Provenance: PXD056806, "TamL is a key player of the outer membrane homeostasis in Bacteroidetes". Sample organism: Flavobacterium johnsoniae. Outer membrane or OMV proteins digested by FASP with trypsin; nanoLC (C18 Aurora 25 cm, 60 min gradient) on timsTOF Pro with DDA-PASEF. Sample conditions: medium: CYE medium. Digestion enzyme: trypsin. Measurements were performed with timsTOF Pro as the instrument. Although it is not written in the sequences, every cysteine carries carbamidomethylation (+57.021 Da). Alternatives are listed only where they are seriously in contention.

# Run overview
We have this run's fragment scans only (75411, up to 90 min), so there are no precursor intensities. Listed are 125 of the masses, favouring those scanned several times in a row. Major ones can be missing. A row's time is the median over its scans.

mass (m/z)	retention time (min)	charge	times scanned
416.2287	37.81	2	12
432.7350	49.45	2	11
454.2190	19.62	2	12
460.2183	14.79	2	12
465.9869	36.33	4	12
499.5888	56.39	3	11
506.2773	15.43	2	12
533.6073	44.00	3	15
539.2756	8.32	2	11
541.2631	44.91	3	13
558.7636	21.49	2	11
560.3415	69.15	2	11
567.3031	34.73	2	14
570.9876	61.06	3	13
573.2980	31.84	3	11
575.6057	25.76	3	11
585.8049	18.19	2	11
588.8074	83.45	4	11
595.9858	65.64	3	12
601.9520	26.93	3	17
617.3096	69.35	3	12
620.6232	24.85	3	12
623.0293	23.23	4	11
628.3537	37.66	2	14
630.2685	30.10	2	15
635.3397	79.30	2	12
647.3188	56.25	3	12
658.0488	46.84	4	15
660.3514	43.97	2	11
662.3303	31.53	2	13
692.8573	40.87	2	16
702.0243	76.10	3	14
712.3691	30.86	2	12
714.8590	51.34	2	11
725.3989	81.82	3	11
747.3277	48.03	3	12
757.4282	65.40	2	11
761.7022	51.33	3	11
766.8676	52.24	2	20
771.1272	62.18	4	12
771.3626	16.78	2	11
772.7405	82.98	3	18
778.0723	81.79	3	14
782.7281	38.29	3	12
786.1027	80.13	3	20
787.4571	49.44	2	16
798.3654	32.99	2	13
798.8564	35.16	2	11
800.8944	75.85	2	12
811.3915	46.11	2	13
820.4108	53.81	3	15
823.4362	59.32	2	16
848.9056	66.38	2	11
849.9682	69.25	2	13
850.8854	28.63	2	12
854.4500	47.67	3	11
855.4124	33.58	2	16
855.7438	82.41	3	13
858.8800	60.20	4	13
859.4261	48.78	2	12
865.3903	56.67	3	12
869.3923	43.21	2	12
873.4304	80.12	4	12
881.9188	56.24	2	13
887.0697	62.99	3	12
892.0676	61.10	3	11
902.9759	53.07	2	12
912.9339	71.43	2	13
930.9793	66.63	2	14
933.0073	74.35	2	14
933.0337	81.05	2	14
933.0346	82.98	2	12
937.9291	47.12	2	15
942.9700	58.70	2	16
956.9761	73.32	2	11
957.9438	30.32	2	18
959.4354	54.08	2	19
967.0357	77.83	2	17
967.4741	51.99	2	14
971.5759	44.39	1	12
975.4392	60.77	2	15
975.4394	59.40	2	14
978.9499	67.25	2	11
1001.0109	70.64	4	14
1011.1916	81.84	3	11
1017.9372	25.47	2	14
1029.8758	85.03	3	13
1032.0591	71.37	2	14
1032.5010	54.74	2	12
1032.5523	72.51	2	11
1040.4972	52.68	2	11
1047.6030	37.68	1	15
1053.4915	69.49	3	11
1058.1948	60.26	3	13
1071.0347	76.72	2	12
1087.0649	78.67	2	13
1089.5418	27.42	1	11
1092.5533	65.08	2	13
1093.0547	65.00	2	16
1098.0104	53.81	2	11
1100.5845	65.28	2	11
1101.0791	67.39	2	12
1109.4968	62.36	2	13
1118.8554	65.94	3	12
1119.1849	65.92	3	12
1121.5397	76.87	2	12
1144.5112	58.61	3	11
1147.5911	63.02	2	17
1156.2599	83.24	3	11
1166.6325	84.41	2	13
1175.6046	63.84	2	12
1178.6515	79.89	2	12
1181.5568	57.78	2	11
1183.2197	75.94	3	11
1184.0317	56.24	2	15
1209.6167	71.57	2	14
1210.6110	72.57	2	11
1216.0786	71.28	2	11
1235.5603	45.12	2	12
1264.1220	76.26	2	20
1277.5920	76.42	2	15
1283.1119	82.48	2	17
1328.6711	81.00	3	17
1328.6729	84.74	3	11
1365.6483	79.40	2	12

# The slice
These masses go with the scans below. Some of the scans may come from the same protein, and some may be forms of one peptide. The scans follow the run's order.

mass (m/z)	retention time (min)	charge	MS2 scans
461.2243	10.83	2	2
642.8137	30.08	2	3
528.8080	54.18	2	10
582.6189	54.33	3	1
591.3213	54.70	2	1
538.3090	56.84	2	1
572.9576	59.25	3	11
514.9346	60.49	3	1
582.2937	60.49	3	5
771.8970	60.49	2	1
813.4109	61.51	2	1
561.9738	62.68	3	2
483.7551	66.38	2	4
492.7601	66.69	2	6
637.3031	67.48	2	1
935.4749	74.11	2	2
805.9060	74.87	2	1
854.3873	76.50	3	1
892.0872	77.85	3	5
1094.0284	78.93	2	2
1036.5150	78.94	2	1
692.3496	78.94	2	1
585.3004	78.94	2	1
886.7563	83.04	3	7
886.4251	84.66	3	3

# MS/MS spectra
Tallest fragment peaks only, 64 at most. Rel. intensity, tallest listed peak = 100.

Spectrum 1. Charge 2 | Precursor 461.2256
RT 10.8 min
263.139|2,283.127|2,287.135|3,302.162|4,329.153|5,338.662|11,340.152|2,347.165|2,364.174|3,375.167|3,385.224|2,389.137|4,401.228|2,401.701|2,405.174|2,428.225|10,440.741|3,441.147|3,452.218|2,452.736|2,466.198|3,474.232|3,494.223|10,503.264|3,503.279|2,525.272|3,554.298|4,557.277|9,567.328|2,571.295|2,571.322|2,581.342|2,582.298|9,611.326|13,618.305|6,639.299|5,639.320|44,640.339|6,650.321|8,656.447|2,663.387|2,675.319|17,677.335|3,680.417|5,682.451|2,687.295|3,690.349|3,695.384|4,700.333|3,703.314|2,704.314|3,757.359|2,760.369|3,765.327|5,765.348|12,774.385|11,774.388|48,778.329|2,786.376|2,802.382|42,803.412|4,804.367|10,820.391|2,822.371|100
Peptide candidates:
#1 VGDRPGGYT (confidence 99%)
Peak labels: b5^2 = 263.14; y2 = 283.13; int GDR = 329.15; y3 = 340.15; int PGGY = 375.17; b8^2 = 401.70; b4 = 428.23; parent-H2O^2 = 452.22; y5 = 494.22; b5 = 525.27; b6 = 582.30; a7 = 611.33; b7 = 639.32; y6 = 650.32; y7 = 765.35; a8 = 774.39; b8 = 802.38; y8-H2O = 804.37; y8 = 822.37

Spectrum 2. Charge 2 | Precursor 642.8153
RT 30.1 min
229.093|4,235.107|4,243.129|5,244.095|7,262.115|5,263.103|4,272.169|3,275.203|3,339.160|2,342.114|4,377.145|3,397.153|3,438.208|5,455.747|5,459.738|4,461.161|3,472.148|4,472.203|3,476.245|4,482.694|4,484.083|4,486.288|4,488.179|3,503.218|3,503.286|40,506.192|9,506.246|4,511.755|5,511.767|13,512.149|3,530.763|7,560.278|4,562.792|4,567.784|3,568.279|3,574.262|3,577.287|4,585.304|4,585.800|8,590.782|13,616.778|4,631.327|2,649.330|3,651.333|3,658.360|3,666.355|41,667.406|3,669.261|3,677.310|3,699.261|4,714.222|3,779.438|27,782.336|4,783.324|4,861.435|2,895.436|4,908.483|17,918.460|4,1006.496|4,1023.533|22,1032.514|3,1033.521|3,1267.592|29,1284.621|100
Peptide candidates:
#1 DFNELYNGGKK (confidence 99%)
Peak labels: int NGG = 229.09; a2 = 235.11; b2 = 263.10; y2 = 275.20; b3 = 377.15; b4-H2O = 488.18; y5 = 503.29; b4 = 506.19; y9^2 = 511.77; y10^2 = 585.30; y6-NH3 = 649.33; y6 = 666.36; y7 = 779.44; b6 = 782.34; y8 = 908.48; parent = 1284.62

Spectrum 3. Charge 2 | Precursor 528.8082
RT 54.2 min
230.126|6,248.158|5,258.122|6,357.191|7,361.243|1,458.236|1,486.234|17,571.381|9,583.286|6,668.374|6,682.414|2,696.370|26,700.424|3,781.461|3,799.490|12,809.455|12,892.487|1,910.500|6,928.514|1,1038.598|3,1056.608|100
Peptide candidates: no confident match

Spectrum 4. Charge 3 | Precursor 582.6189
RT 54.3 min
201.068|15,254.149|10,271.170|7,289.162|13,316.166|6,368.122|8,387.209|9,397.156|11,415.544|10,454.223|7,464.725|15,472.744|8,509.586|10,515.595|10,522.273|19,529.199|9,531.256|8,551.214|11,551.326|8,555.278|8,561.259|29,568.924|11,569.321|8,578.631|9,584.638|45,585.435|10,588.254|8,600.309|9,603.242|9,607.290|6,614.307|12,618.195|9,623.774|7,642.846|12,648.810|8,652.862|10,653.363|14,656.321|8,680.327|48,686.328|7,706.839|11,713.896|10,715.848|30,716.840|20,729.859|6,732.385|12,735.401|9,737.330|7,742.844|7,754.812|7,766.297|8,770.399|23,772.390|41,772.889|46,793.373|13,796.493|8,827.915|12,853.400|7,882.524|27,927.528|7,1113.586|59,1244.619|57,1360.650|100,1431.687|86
Peptide candidates:
#1 AMLAN[Deamidated]MACSLIEHKR (confidence 95%)
Peak labels: b3 = 316.17; b4 = 387.21; y4 = 569.32; y10-NH3^2 = 614.31; y11^2 = 680.33; y12-H2O^2 = 706.84; y12^2 = 715.85; y13^2 = 772.39; y13^2 M+1 = 772.89; y7 = 882.52; y9 = 1113.59; y10 = 1244.62

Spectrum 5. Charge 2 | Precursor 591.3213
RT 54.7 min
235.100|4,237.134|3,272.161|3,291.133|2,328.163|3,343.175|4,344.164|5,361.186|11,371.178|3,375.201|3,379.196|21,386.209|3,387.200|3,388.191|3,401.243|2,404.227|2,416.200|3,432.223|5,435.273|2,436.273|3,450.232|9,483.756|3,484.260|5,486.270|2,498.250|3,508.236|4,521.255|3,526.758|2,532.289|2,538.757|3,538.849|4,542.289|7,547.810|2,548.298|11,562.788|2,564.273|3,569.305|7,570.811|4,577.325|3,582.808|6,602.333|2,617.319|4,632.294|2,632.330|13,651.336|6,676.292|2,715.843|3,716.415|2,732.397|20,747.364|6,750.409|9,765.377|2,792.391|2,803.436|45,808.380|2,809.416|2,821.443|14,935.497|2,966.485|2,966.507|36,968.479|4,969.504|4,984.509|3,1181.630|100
Peptide candidates: no confident match

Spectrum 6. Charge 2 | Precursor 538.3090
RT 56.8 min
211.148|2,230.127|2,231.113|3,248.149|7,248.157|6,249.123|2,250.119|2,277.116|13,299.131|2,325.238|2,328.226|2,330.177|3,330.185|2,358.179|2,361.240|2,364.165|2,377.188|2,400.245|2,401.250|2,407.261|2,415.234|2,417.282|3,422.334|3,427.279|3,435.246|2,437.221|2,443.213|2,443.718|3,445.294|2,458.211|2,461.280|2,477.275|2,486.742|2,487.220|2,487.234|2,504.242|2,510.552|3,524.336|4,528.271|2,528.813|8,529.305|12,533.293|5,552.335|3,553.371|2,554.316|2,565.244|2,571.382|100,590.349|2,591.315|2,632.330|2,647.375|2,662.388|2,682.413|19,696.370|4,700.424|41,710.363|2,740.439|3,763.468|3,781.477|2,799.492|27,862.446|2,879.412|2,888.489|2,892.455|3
Peptide candidates:
#1 QFVEPLITK as its M+1 isotope (confidence 55%)
#2 Q[Deamidated]FVEPLITK (confidence 30%)
The 1 Da shift has two readings: isotope or deamidation.
Peak labels (first sequence): y2 = 248.16; b3-NH3 = 358.18; y3 = 361.24; y7^2 = 400.25; b4-NH3 = 487.22; b4 = 504.24; parent-H2O^2 = 528.81; parent-NH3^2 = 529.31; y5-H2O = 553.37; y5 = 571.38; y6-H2O = 682.41; b6-H2O = 696.37; y6 = 700.42; y7-H2O = 781.48; y7 = 799.49

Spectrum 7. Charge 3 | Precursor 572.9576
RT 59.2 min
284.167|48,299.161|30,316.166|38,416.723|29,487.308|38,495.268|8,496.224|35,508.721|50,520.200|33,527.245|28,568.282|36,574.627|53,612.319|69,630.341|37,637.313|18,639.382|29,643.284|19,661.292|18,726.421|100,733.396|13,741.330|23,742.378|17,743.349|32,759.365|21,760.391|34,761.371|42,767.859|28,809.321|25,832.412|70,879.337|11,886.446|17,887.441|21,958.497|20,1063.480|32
Peptide candidates:
#1 KAMLANMACSLIEHK (confidence 99%)
Peak labels: y2 = 284.17; int AML = 316.17; b9^2 = 496.22; b6-NH3 = 612.32; y11^2 = 637.31; y5 = 639.38; y6 = 726.42; b7-H2O = 742.38; b7-NH3 = 743.35; y13^2 = 759.37; b7 = 760.39; y7 = 886.45

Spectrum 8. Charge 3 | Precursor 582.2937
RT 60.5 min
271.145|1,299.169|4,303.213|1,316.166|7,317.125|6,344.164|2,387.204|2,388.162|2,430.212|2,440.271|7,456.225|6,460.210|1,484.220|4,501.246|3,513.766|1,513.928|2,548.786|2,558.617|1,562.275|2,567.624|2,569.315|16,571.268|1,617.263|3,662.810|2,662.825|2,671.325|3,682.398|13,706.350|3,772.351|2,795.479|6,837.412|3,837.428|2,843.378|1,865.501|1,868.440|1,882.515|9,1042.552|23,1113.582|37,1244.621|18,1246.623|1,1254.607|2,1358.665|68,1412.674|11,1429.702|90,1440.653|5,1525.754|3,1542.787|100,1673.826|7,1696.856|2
Relative to scan 4, the neutral mass is about 0.98 Da lighter. Recurring here: scan 4's b3, b4, y4, y7, y9 and y10.
Peptide candidates:
#1 AMLANMACSLIEHKR (confidence 99%)
Peak labels: int LAN = 299.17; y2 = 303.21; b3 = 316.17; int ANM = 317.13; b4 = 387.20; int ANMA = 388.16; int MLAN = 430.21; y3 = 440.27; b5-NH3 = 484.22; b5 = 501.25; y9-NH3^2 = 548.79; y14^3 = 558.62; y4 = 569.32; y11-NH3^2 = 671.33; y5 = 682.40; y12-H2O^2 = 706.35; y6 = 795.48; y14^2 = 837.41; y7 = 882.52; y8 = 1042.55; y9 = 1113.58; y10 = 1244.62; y11 = 1358.67; y12-NH3 = 1412.67; y12 = 1429.70; y13-NH3 = 1525.75; y13 = 1542.79; y14 = 1673.83

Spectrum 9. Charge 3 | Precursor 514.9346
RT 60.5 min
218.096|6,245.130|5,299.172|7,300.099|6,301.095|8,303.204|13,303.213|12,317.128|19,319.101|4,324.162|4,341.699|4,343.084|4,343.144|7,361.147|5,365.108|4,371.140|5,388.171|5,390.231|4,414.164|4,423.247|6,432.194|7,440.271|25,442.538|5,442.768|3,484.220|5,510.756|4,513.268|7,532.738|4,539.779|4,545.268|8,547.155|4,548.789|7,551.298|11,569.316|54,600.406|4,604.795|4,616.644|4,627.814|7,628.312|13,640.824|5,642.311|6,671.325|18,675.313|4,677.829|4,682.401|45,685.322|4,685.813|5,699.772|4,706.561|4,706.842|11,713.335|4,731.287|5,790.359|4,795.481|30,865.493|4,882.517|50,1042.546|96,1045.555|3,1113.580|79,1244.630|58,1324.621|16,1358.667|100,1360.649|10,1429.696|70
Against scan 8, this peptide measures about 202.08 Da lighter. The peaks in common include that scan's y5, y6, y7, y8, y9, y10, y11 and y12. Moved by the same mass: that scan's b5 to 299.17 (b3 here).
Peptide candidates:
#1 LANMACSLIEHKR (confidence 99%)
Peak labels: b3 = 299.17; y2 = 303.21; int ANM = 317.13; y5^2 = 341.70; y3-NH3 = 423.25; int ACSL = 432.19; y3 = 440.27; b5-NH3 = 484.22; y8-NH3^2 = 513.27; y9-NH3^2 = 548.79; y4-H2O = 551.30; y4 = 569.32; y11-NH3^2 = 671.33; y5 = 682.40; y12-NH3^2 = 706.84; b7-NH3 = 731.29; y6 = 795.48; y7-NH3 = 865.49; y7 = 882.52; y8 = 1042.55; y9 = 1113.58; y10 = 1244.63; y11 = 1358.67; y12 = 1429.70

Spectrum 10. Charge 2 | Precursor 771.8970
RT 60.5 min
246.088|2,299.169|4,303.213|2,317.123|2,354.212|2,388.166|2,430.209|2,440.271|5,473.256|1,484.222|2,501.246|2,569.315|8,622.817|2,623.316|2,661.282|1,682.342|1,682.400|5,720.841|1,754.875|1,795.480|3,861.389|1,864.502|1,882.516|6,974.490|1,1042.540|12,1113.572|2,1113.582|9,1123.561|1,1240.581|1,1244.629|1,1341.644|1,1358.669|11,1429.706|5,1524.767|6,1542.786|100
Same neutral mass as scan 9, at another charge and at about the same time. The peaks in common include that scan's y5, y6, y7, y8, y9, y10, y11 and y12.
Peptide candidates:
#1 LANMACSLIEHKR (confidence 99%)
Peak labels: int NM = 246.09; b3 = 299.17; y2 = 303.21; int ANMA = 388.17; b4 = 430.21; y3 = 440.27; a5 = 473.26; b5-NH3 = 484.22; b5 = 501.25; y4 = 569.32; y10^2 = 622.82; y10^2 M+1 = 623.32; b6 = 661.28; y5 = 682.40; y6 = 795.48; b8 = 861.39; y7-H2O = 864.50; y7 = 882.52; b9 = 974.49; y8 = 1042.54; y9 = 1113.58; b11 = 1240.58; y10 = 1244.63; y11-NH3 = 1341.64; y11 = 1358.67; y12 = 1429.71; parent = 1542.79

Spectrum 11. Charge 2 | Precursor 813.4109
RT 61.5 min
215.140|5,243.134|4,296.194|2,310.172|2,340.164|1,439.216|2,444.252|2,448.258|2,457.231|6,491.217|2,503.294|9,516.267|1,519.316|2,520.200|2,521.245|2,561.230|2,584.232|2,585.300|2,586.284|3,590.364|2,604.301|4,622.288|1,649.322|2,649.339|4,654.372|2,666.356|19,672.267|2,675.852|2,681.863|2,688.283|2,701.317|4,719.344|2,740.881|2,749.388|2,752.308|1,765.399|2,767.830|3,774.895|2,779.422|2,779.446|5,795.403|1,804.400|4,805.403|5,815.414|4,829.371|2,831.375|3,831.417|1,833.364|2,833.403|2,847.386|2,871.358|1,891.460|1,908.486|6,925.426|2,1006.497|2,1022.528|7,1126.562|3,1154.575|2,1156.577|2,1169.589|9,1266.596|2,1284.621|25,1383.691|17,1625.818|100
Compared with scan 2, this peptide measures about 341.19 Da heavier. The peaks in common include that scan's y5, y6, y7, y8 and y10^2. Moved by the same mass: scan 2's b2 to 604.30 (b5 here), b4 to 847.39 (b7 here).
Peptide candidates:
#1 ELVDFNELYNGGKK (confidence 99%)
Peak labels: a2 = 215.14; b2 = 243.13; b4-H2O = 439.22; b4 = 457.23; y5 = 503.29; y10^2 = 585.30; b5-H2O = 586.28; b5 = 604.30; y6 = 666.36; b6-NH3 = 701.32; y7 = 779.45; parent-H2O^2 = 804.40; b7-H2O = 829.37; b7 = 847.39; y8-NH3 = 891.46; y8 = 908.49; y9 = 1022.53; y10 = 1169.59; y11 = 1284.62; y12 = 1383.69; parent = 1625.82

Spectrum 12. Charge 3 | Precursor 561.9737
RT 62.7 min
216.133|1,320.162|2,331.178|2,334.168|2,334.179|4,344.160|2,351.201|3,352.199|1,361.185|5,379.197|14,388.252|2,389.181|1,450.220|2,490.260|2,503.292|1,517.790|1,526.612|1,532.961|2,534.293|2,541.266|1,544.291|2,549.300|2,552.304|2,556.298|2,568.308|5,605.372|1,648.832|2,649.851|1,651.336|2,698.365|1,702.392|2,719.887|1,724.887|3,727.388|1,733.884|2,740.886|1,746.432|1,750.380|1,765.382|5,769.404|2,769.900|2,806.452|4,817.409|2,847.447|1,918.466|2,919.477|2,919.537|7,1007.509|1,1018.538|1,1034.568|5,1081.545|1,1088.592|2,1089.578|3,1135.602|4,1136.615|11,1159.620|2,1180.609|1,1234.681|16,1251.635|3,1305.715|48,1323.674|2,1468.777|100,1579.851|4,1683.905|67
Peptide candidates:
#1 SKYAVTDLFRDVAAK (confidence 99%)
Peak labels: b2 = 216.13; int YAV = 334.18; a3 = 351.20; b3-H2O = 361.19; b3 = 379.20; y4 = 388.25; y9^2 = 517.79; y14^3 = 532.96; b5 = 549.30; parent-NH3^3 = 556.30; y10^2 = 568.31; b11^2 = 648.83; b12^2 = 698.37; b13-H2O^2 = 724.89; b13^2 = 733.88; b7 = 765.38; b14^2 = 769.40; b14^2 M+1 = 769.90; y7 = 806.45; y8 = 919.54; b9-H2O = 1007.51; y9 = 1034.57; y10 = 1135.60; y11 = 1234.68; y12 = 1305.72; y13 = 1468.78; y14-NH3 = 1579.85; parent = 1683.91

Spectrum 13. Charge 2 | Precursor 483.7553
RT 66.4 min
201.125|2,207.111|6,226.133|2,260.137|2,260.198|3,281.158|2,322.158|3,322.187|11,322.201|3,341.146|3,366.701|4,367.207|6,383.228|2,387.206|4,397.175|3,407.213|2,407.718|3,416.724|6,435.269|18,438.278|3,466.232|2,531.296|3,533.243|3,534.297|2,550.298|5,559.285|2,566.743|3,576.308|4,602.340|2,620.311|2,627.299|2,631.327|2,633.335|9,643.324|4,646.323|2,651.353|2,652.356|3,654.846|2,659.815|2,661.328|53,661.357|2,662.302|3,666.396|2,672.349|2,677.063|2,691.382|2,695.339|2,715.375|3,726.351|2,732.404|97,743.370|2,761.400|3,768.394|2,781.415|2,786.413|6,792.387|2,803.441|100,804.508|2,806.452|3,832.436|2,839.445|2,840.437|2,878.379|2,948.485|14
Peptide candidates:
#1 YAVT[Dehydrated]DLFR (confidence 85%)
#2 none of these (confidence 15%)
Peak labels: a2 = 207.11; y2 = 322.19; y6^2 = 366.70; y3 = 435.27; y4 = 550.30; y5 = 633.34; y6-NH3 = 715.38; y6 = 732.40; y7-NH3 = 786.41; b7 = 792.39; y7 = 803.44

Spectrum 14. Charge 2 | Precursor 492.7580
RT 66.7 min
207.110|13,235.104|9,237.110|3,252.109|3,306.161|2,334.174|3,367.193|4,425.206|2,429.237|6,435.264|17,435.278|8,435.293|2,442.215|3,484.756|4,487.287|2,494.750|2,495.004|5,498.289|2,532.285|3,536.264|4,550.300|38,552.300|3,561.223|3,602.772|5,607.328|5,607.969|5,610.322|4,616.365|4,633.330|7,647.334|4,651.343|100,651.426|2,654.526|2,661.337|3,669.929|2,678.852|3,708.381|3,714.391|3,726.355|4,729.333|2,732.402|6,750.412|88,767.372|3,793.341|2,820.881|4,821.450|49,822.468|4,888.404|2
Against scan 13, the neutral mass is about 18.01 Da heavier. Recurring here: scan 13's y3 and y4. Shifted by that mass: scan 13's y5 to 651.34, y6 to 750.41, y7 to 821.45.
Peptide candidates:
#1 YAVTDLFR (confidence 99%)
Peak labels: a2 = 207.11; b2 = 235.10; b3 = 334.17; y6-NH3^2 = 367.19; y3 = 435.28; y4-H2O = 532.29; y4 = 550.30; y5-H2O = 633.33; y5 = 651.34; y6-H2O = 732.40; y6 = 750.41; y7 = 821.45

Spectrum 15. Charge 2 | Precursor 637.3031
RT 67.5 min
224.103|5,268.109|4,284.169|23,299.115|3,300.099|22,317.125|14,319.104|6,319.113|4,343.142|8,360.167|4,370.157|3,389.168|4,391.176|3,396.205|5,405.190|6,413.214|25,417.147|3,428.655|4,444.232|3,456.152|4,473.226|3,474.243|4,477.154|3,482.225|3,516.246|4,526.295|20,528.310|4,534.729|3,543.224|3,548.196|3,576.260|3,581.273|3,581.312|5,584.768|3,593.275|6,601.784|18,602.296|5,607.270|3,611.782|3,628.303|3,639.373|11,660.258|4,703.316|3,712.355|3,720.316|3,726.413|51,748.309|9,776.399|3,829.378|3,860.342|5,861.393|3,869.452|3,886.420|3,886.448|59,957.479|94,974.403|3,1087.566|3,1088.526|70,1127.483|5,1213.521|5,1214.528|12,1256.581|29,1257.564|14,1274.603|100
Relative to scan 7, this peptide measures about 443.26 Da lighter. Shared peaks include that scan's y2, y5, y6 and y7. Shifted by that mass: that scan's b7 to 317.13 (b3 here).
Peptide candidates:
#1 ANMACSLIEHK (confidence 99%)
Peak labels: y2 = 284.17; b3-H2O = 299.12; b3-NH3 = 300.10; b3 = 317.13; int ACS = 319.10; b4-H2O = 370.16; y3 = 413.21; int NMAC = 477.15; y4 = 526.30; b5 = 548.20; y10-NH3^2 = 593.28; y10^2 = 601.78; parent-H2O^2 = 628.30; y5 = 639.37; a7 = 720.32; y6 = 726.41; b7 = 748.31; b8 = 861.39; y7 = 886.45; y8 = 957.48; y9 = 1088.53; b10 = 1127.48

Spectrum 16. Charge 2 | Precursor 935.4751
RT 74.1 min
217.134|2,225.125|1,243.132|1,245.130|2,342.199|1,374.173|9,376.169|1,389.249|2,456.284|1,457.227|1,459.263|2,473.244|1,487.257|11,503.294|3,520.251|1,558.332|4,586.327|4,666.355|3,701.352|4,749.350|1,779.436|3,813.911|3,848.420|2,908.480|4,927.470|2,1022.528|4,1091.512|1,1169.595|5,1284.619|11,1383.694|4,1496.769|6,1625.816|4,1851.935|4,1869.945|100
Against scan 11, this peptide measures about 244.13 Da heavier. Shared peaks include scan 11's y5, y6, y7, y8, y9, y10, y11 and y12. Moved by the same mass: scan 11's b2 to 487.26 (b4 here), b4 to 701.35 (b6 here), b5 to 848.42 (b7 here), b7 to 1091.51 (b9 here).
Peptide candidates:
#1 MIELVDFNELYNGGKK (confidence 99%)
Peak labels: a2 = 217.13; int IE-H2O = 225.13; int IE = 243.13; b2 = 245.13; int ELV = 342.20; b3 = 374.17; y4 = 389.25; int ELVD = 457.23; a4 = 459.26; b4 = 487.26; y5 = 503.29; a5 = 558.33; b5 = 586.33; y6 = 666.36; b6 = 701.35; y7 = 779.44; b7 = 848.42; y8 = 908.48; y9 = 1022.53; b9 = 1091.51; y10 = 1169.60; y11 = 1284.62; y12 = 1383.69; y13 = 1496.77; y14 = 1625.82; parent = 1869.95

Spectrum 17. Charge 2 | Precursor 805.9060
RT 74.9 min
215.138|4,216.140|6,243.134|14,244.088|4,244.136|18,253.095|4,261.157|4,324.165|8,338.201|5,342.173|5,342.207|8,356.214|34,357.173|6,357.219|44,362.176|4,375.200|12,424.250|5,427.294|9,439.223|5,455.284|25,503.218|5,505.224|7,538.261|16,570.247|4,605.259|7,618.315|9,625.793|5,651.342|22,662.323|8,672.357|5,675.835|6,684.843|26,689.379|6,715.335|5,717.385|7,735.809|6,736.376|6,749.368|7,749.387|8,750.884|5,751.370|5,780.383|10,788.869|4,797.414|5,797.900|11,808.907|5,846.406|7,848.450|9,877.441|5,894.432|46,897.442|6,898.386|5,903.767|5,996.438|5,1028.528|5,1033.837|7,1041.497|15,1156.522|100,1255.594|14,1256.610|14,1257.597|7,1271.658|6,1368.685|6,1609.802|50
Peptide candidates:
#1 IELVDFNELYNGGK (confidence 99%)
Peak labels: a2 = 215.14; b2 = 243.13; y3 = 261.16; b3-H2O = 338.20; b3 = 356.21; y4 = 375.20; a4 = 427.29; b4 = 455.28; y5 = 538.26; y10-NH3^2 = 570.25; y6 = 651.34; y12-H2O^2 = 675.84; y12^2 = 684.84; b6 = 717.39; y13^2 = 749.37; y7 = 780.38; y8 = 894.43; y9 = 1041.50; y10 = 1156.52; y11 = 1255.59; y12 = 1368.69

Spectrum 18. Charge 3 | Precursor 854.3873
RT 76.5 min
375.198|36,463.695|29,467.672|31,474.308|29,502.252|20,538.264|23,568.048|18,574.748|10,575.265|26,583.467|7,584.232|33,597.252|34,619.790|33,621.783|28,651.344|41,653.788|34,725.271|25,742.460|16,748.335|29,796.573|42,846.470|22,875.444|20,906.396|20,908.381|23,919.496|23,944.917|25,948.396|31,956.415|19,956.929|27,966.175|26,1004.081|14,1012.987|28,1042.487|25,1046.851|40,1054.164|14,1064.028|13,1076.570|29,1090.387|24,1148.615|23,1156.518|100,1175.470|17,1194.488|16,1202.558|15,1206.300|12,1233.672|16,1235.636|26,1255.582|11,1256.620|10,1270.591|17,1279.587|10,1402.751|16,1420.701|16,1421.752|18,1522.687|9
Relative to scan 17, the neutral mass is about 950.34 Da heavier. Shared peaks include scan 17's y4, y5, y6, y10 and y11.
Peptide candidates:
#1 LGDNADM[Oxidation]AM[Oxidation]IELVDFNELYNGGK (confidence 60%)
#2 none of these (confidence 40%)
Peak labels: y4 = 375.20; y5 = 538.26; y11-NH3^2 = 619.79; y6 = 651.34; y10 = 1156.52; b11-H2O = 1175.47; y11 = 1255.58

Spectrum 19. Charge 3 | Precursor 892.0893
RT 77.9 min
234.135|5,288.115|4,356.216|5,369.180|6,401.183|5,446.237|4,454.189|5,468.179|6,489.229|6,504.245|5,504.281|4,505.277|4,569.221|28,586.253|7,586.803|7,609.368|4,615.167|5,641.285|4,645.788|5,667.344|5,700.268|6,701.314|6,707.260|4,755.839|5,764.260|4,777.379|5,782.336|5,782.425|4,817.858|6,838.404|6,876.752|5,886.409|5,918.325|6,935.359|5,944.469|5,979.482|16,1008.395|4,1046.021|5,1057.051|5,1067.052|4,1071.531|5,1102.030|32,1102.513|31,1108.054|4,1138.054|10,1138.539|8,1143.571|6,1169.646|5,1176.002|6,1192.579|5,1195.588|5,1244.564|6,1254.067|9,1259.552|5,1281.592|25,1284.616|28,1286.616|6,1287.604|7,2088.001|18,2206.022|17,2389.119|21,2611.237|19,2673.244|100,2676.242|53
Peptide candidates:
#1 LGDNADMAM[Oxidation]IELVDFNELYN[Deamidated]GGKK (confidence 55%)
#2 LGDNADMAM[Oxidation]IELVDFNELYNGGKK as its M+1 isotope (confidence 5%)
#3 none of these (confidence 40%)
The 1 Da shift has two readings: isotope or deamidation.
Peak labels (first sequence): y8-H2O^2 = 446.24; b5-NH3 = 454.19; int FNEL = 504.25; y5 = 504.28; b6-NH3 = 569.22; b6 = 586.25; y6 = 667.34; b7-NH3 = 700.27; parent-NH3^3 = 886.41; b9-NH3 = 918.33; b9 = 935.36; y17^2 = 979.48; y19^2 = 1102.51; y20^2 = 1138.05; y21 = 2389.12

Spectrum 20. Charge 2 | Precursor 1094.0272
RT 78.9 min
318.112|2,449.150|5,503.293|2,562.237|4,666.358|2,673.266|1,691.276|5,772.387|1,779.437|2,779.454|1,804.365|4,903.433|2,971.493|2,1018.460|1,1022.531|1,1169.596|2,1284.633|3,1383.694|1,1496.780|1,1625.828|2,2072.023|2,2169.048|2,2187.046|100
Compared with scan 16, this peptide measures about 317.10 Da heavier. The peaks in common include that scan's y6, y7, y9, y10, y11, y12, y13 and y14. Shifted by that mass: scan 16's b2 to 562.24 (b5 here), b3 to 691.28 (b6 here), b4 to 804.37 (b7 here), b5 to 903.43 (b8 here), b6 to 1018.46 (b9 here).
Peptide candidates:
#1 DMAMIELVDFNELYNGGKK (confidence 99%)
Peak labels: b3 = 318.11; b4 = 449.15; y5 = 503.29; b5 = 562.24; y6 = 666.36; b6-H2O = 673.27; b6 = 691.28; y7 = 779.44; b7 = 804.37; b8 = 903.43; b9 = 1018.46; y9 = 1022.53; y10 = 1169.60; y11 = 1284.63; y12 = 1383.69; y13 = 1496.78; y14 = 1625.83; y18 = 2072.02; parent = 2187.05

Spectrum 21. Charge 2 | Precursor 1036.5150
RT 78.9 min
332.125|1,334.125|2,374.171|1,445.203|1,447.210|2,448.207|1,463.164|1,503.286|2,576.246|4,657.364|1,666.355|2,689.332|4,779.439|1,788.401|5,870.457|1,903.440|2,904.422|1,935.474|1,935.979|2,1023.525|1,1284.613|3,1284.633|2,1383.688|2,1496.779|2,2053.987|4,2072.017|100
Relative to scan 20, the neutral mass is about 115.02 Da lighter. The peaks in common include that scan's y5, y6, y7, y11, y12 and y13. Moved by the same mass: that scan's b4 to 334.13 (b3 here), b5 to 447.21 (b4 here), b6 to 576.25 (b5 here), b7 to 689.33 (b6 here), b8 to 788.40 (b7 here).
Peptide candidates:
#1 MAMIELVDFNELYNGGKK (confidence 99%)
Peak labels: b3 = 334.13; int MIE = 374.17; b4 = 447.21; y5 = 503.29; b5 = 576.25; y6 = 666.36; b6 = 689.33; y7 = 779.44; b7 = 788.40; b8 = 903.44; y16^2 = 935.47; y16^2 M+1 = 935.98; y11 = 1284.61; y12 = 1383.69; y13 = 1496.78; parent = 2072.02

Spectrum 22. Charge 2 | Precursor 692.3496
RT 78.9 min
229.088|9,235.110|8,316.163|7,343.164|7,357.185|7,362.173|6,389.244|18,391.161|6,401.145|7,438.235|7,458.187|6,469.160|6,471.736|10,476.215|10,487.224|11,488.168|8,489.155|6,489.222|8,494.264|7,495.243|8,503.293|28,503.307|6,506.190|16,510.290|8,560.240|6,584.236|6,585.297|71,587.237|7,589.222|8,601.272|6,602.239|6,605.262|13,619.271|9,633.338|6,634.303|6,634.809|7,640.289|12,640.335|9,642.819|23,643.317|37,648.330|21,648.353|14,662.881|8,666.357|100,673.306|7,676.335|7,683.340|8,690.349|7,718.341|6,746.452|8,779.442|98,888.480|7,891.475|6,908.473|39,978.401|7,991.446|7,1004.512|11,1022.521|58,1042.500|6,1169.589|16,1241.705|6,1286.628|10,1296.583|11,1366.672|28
Compared with scan 2, the neutral mass is about 99.07 Da heavier. Shared peaks include that scan's y5, y6, y7, y8 and y10^2. Moved by the same mass: scan 2's b2 to 362.17 (b3 here), b3 to 476.22 (b4 here), b4 to 605.26 (b5 here).
Peptide candidates:
#1 VDFNELYNGGKK (confidence 99%)
Peak labels: b3 = 362.17; y4 = 389.24; int FNE = 391.16; b4 = 476.22; y5 = 503.29; int DFNE = 506.19; y10^2 = 585.30; b5-H2O = 587.24; b5 = 605.26; y11-NH3^2 = 634.30; y11-NH3^2 M+1 = 634.81; y11^2 = 642.82; y6 = 666.36; parent-H2O^2 = 683.34; a6 = 690.35; b6 = 718.34; y7 = 779.44; y8-NH3 = 891.48; y8 = 908.47; y9-H2O = 1004.51; y9 = 1022.52; y10 = 1169.59

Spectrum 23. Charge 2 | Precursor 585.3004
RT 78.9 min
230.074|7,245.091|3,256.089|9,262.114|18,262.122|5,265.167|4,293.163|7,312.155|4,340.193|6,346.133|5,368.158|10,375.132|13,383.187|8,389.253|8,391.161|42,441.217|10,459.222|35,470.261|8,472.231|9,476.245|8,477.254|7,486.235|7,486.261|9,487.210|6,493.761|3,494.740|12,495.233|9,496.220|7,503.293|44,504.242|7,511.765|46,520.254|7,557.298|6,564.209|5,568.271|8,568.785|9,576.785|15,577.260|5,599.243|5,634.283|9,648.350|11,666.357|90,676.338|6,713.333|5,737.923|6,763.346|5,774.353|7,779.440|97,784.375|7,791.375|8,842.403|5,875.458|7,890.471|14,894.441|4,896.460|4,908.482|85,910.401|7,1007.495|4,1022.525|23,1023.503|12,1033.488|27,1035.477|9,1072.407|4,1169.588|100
Relative to scan 2, the neutral mass is about 115.03 Da lighter. Recurring here: that scan's y5, y6, y7, y8 and y9^2. Moved by the same mass: that scan's b4 to 391.16 (b3 here).
Peptide candidates:
#1 FNELYNGGKK (confidence 99%)
Peak labels: b2-NH3 = 245.09; y4 = 389.25; b3 = 391.16; b4-H2O = 486.24; y5-NH3 = 486.26; y5 = 503.29; b4 = 504.24; y9^2 = 511.77; parent-NH3^2 = 576.79; y6 = 666.36; b6-H2O = 763.35; y7 = 779.44; y8-H2O = 890.47; y8 = 908.48; y9 = 1022.53; parent = 1169.59

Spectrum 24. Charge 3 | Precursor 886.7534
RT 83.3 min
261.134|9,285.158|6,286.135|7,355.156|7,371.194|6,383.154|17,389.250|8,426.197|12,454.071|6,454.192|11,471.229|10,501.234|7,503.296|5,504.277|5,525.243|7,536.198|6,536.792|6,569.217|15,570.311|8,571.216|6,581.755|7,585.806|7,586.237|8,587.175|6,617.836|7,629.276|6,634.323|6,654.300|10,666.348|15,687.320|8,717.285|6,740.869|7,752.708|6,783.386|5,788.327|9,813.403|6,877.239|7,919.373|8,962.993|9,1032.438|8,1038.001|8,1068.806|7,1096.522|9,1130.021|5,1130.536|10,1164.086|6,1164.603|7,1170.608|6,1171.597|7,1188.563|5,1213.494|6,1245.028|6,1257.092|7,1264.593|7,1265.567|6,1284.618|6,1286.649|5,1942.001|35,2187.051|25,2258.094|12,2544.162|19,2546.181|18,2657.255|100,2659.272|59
Peptide candidates:
#1 LGDNADMAMIELVDFNELYNGGKK as its M+1 isotope (confidence 85%)
#2 none of these (confidence 15%)
Peak labels: b3 = 286.14; b4-NH3 = 383.15; y4 = 389.25; b5-NH3 = 454.19; b5 = 471.23; y5 = 503.30; b6-NH3 = 569.22; b6 = 586.24; y6 = 666.35; b7 = 717.29; b8 = 788.33; y14^2 = 813.40; b9 = 919.37; b10 = 1032.44; y11 = 1284.62; y19 = 2187.05; y20 = 2258.09; y23 = 2544.16; parent = 2657.26

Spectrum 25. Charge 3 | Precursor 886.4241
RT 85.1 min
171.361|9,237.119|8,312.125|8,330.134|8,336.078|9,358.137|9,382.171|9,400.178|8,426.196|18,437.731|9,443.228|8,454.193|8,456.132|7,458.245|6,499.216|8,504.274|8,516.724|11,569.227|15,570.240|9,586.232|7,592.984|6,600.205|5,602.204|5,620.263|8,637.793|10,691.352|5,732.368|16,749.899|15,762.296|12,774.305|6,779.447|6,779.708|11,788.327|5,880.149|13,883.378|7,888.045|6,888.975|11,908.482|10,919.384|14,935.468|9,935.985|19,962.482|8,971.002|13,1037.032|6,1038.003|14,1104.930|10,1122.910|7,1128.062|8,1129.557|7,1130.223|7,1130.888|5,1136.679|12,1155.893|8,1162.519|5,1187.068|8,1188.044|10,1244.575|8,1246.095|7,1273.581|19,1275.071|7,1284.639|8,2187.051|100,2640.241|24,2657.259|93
Relative to scan 20, this peptide measures about 470.21 Da heavier. Shared peaks include that scan's y7 and y11. Shifted by that mass: that scan's b3 to 788.33 (b8 here).
Peptide candidates:
#1 LGDNADMAMIELVDFNELYNGGKK (confidence 90%)
Peak labels: int GDNA = 358.14; b4-H2O = 382.17; b4 = 400.18; b5-NH3 = 454.19; b6-NH3 = 569.23; y7 = 779.45; b8 = 788.33; y8 = 908.48; y16^2 = 935.47; y17-NH3^2 = 962.48; y17^2 = 971.00; y20^2 = 1129.56; y11 = 1284.64; y19 = 2187.05; parent = 2657.26

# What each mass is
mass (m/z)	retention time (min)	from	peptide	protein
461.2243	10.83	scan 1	VGDRPGGYT	rplQ
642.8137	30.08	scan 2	DFNELYNGGKK	rplQ
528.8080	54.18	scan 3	not assigned	-
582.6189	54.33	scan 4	AMLAN[Deamidated]MACSLIEHKR	rplQ
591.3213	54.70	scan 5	not assigned	-
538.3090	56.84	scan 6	QFVEPLITK as its M+1 isotope (uncertain)	rplQ
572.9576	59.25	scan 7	KAMLANMACSLIEHK	rplQ
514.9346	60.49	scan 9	LANMACSLIEHKR	rplQ
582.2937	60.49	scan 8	AMLANMACSLIEHKR	rplQ
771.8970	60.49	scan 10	LANMACSLIEHKR	rplQ
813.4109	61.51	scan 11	ELVDFNELYNGGKK	rplQ
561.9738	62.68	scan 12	SKYAVTDLFRDVAAK	rplQ
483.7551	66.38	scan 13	YAVT[Dehydrated]DLFR	rplQ
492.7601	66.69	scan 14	YAVTDLFR	rplQ
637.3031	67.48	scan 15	ANMACSLIEHK	rplQ
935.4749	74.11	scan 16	MIELVDFNELYNGGKK	rplQ
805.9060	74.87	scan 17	IELVDFNELYNGGK	rplQ
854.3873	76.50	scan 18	LGDNADM[Oxidation]AM[Oxidation]IELVDFNELYNGGK (uncertain)	rplQ, if the peptide is right
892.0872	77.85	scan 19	LGDNADMAM[Oxidation]IELVDFNELYN[Deamidated]GGKK (uncertain)	rplQ, if the peptide is right
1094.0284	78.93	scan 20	DMAMIELVDFNELYNGGKK	rplQ
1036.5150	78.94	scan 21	MAMIELVDFNELYNGGKK	rplQ
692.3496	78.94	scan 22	VDFNELYNGGKK	rplQ
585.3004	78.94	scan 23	FNELYNGGKK	rplQ
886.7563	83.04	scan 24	LGDNADMAMIELVDFNELYNGGKK as its M+1 isotope	rplQ
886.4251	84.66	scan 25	LGDNADMAMIELVDFNELYNGGKK	rplQ

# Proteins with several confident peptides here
- Scans 1, 2, 4, 6, 7, 8, 9, 10, 11, 12, 13, 14, 15, 16, 17, 20, 21, 22, 23, 24 and 25: 17 peptides of Large ribosomal subunit protein bL17 (rplQ, A5FN14). These scans cover residues 18-33, 46-54, 72-95 and 104-127 of its 163 residues. Scans 18 and 19 may belong here too.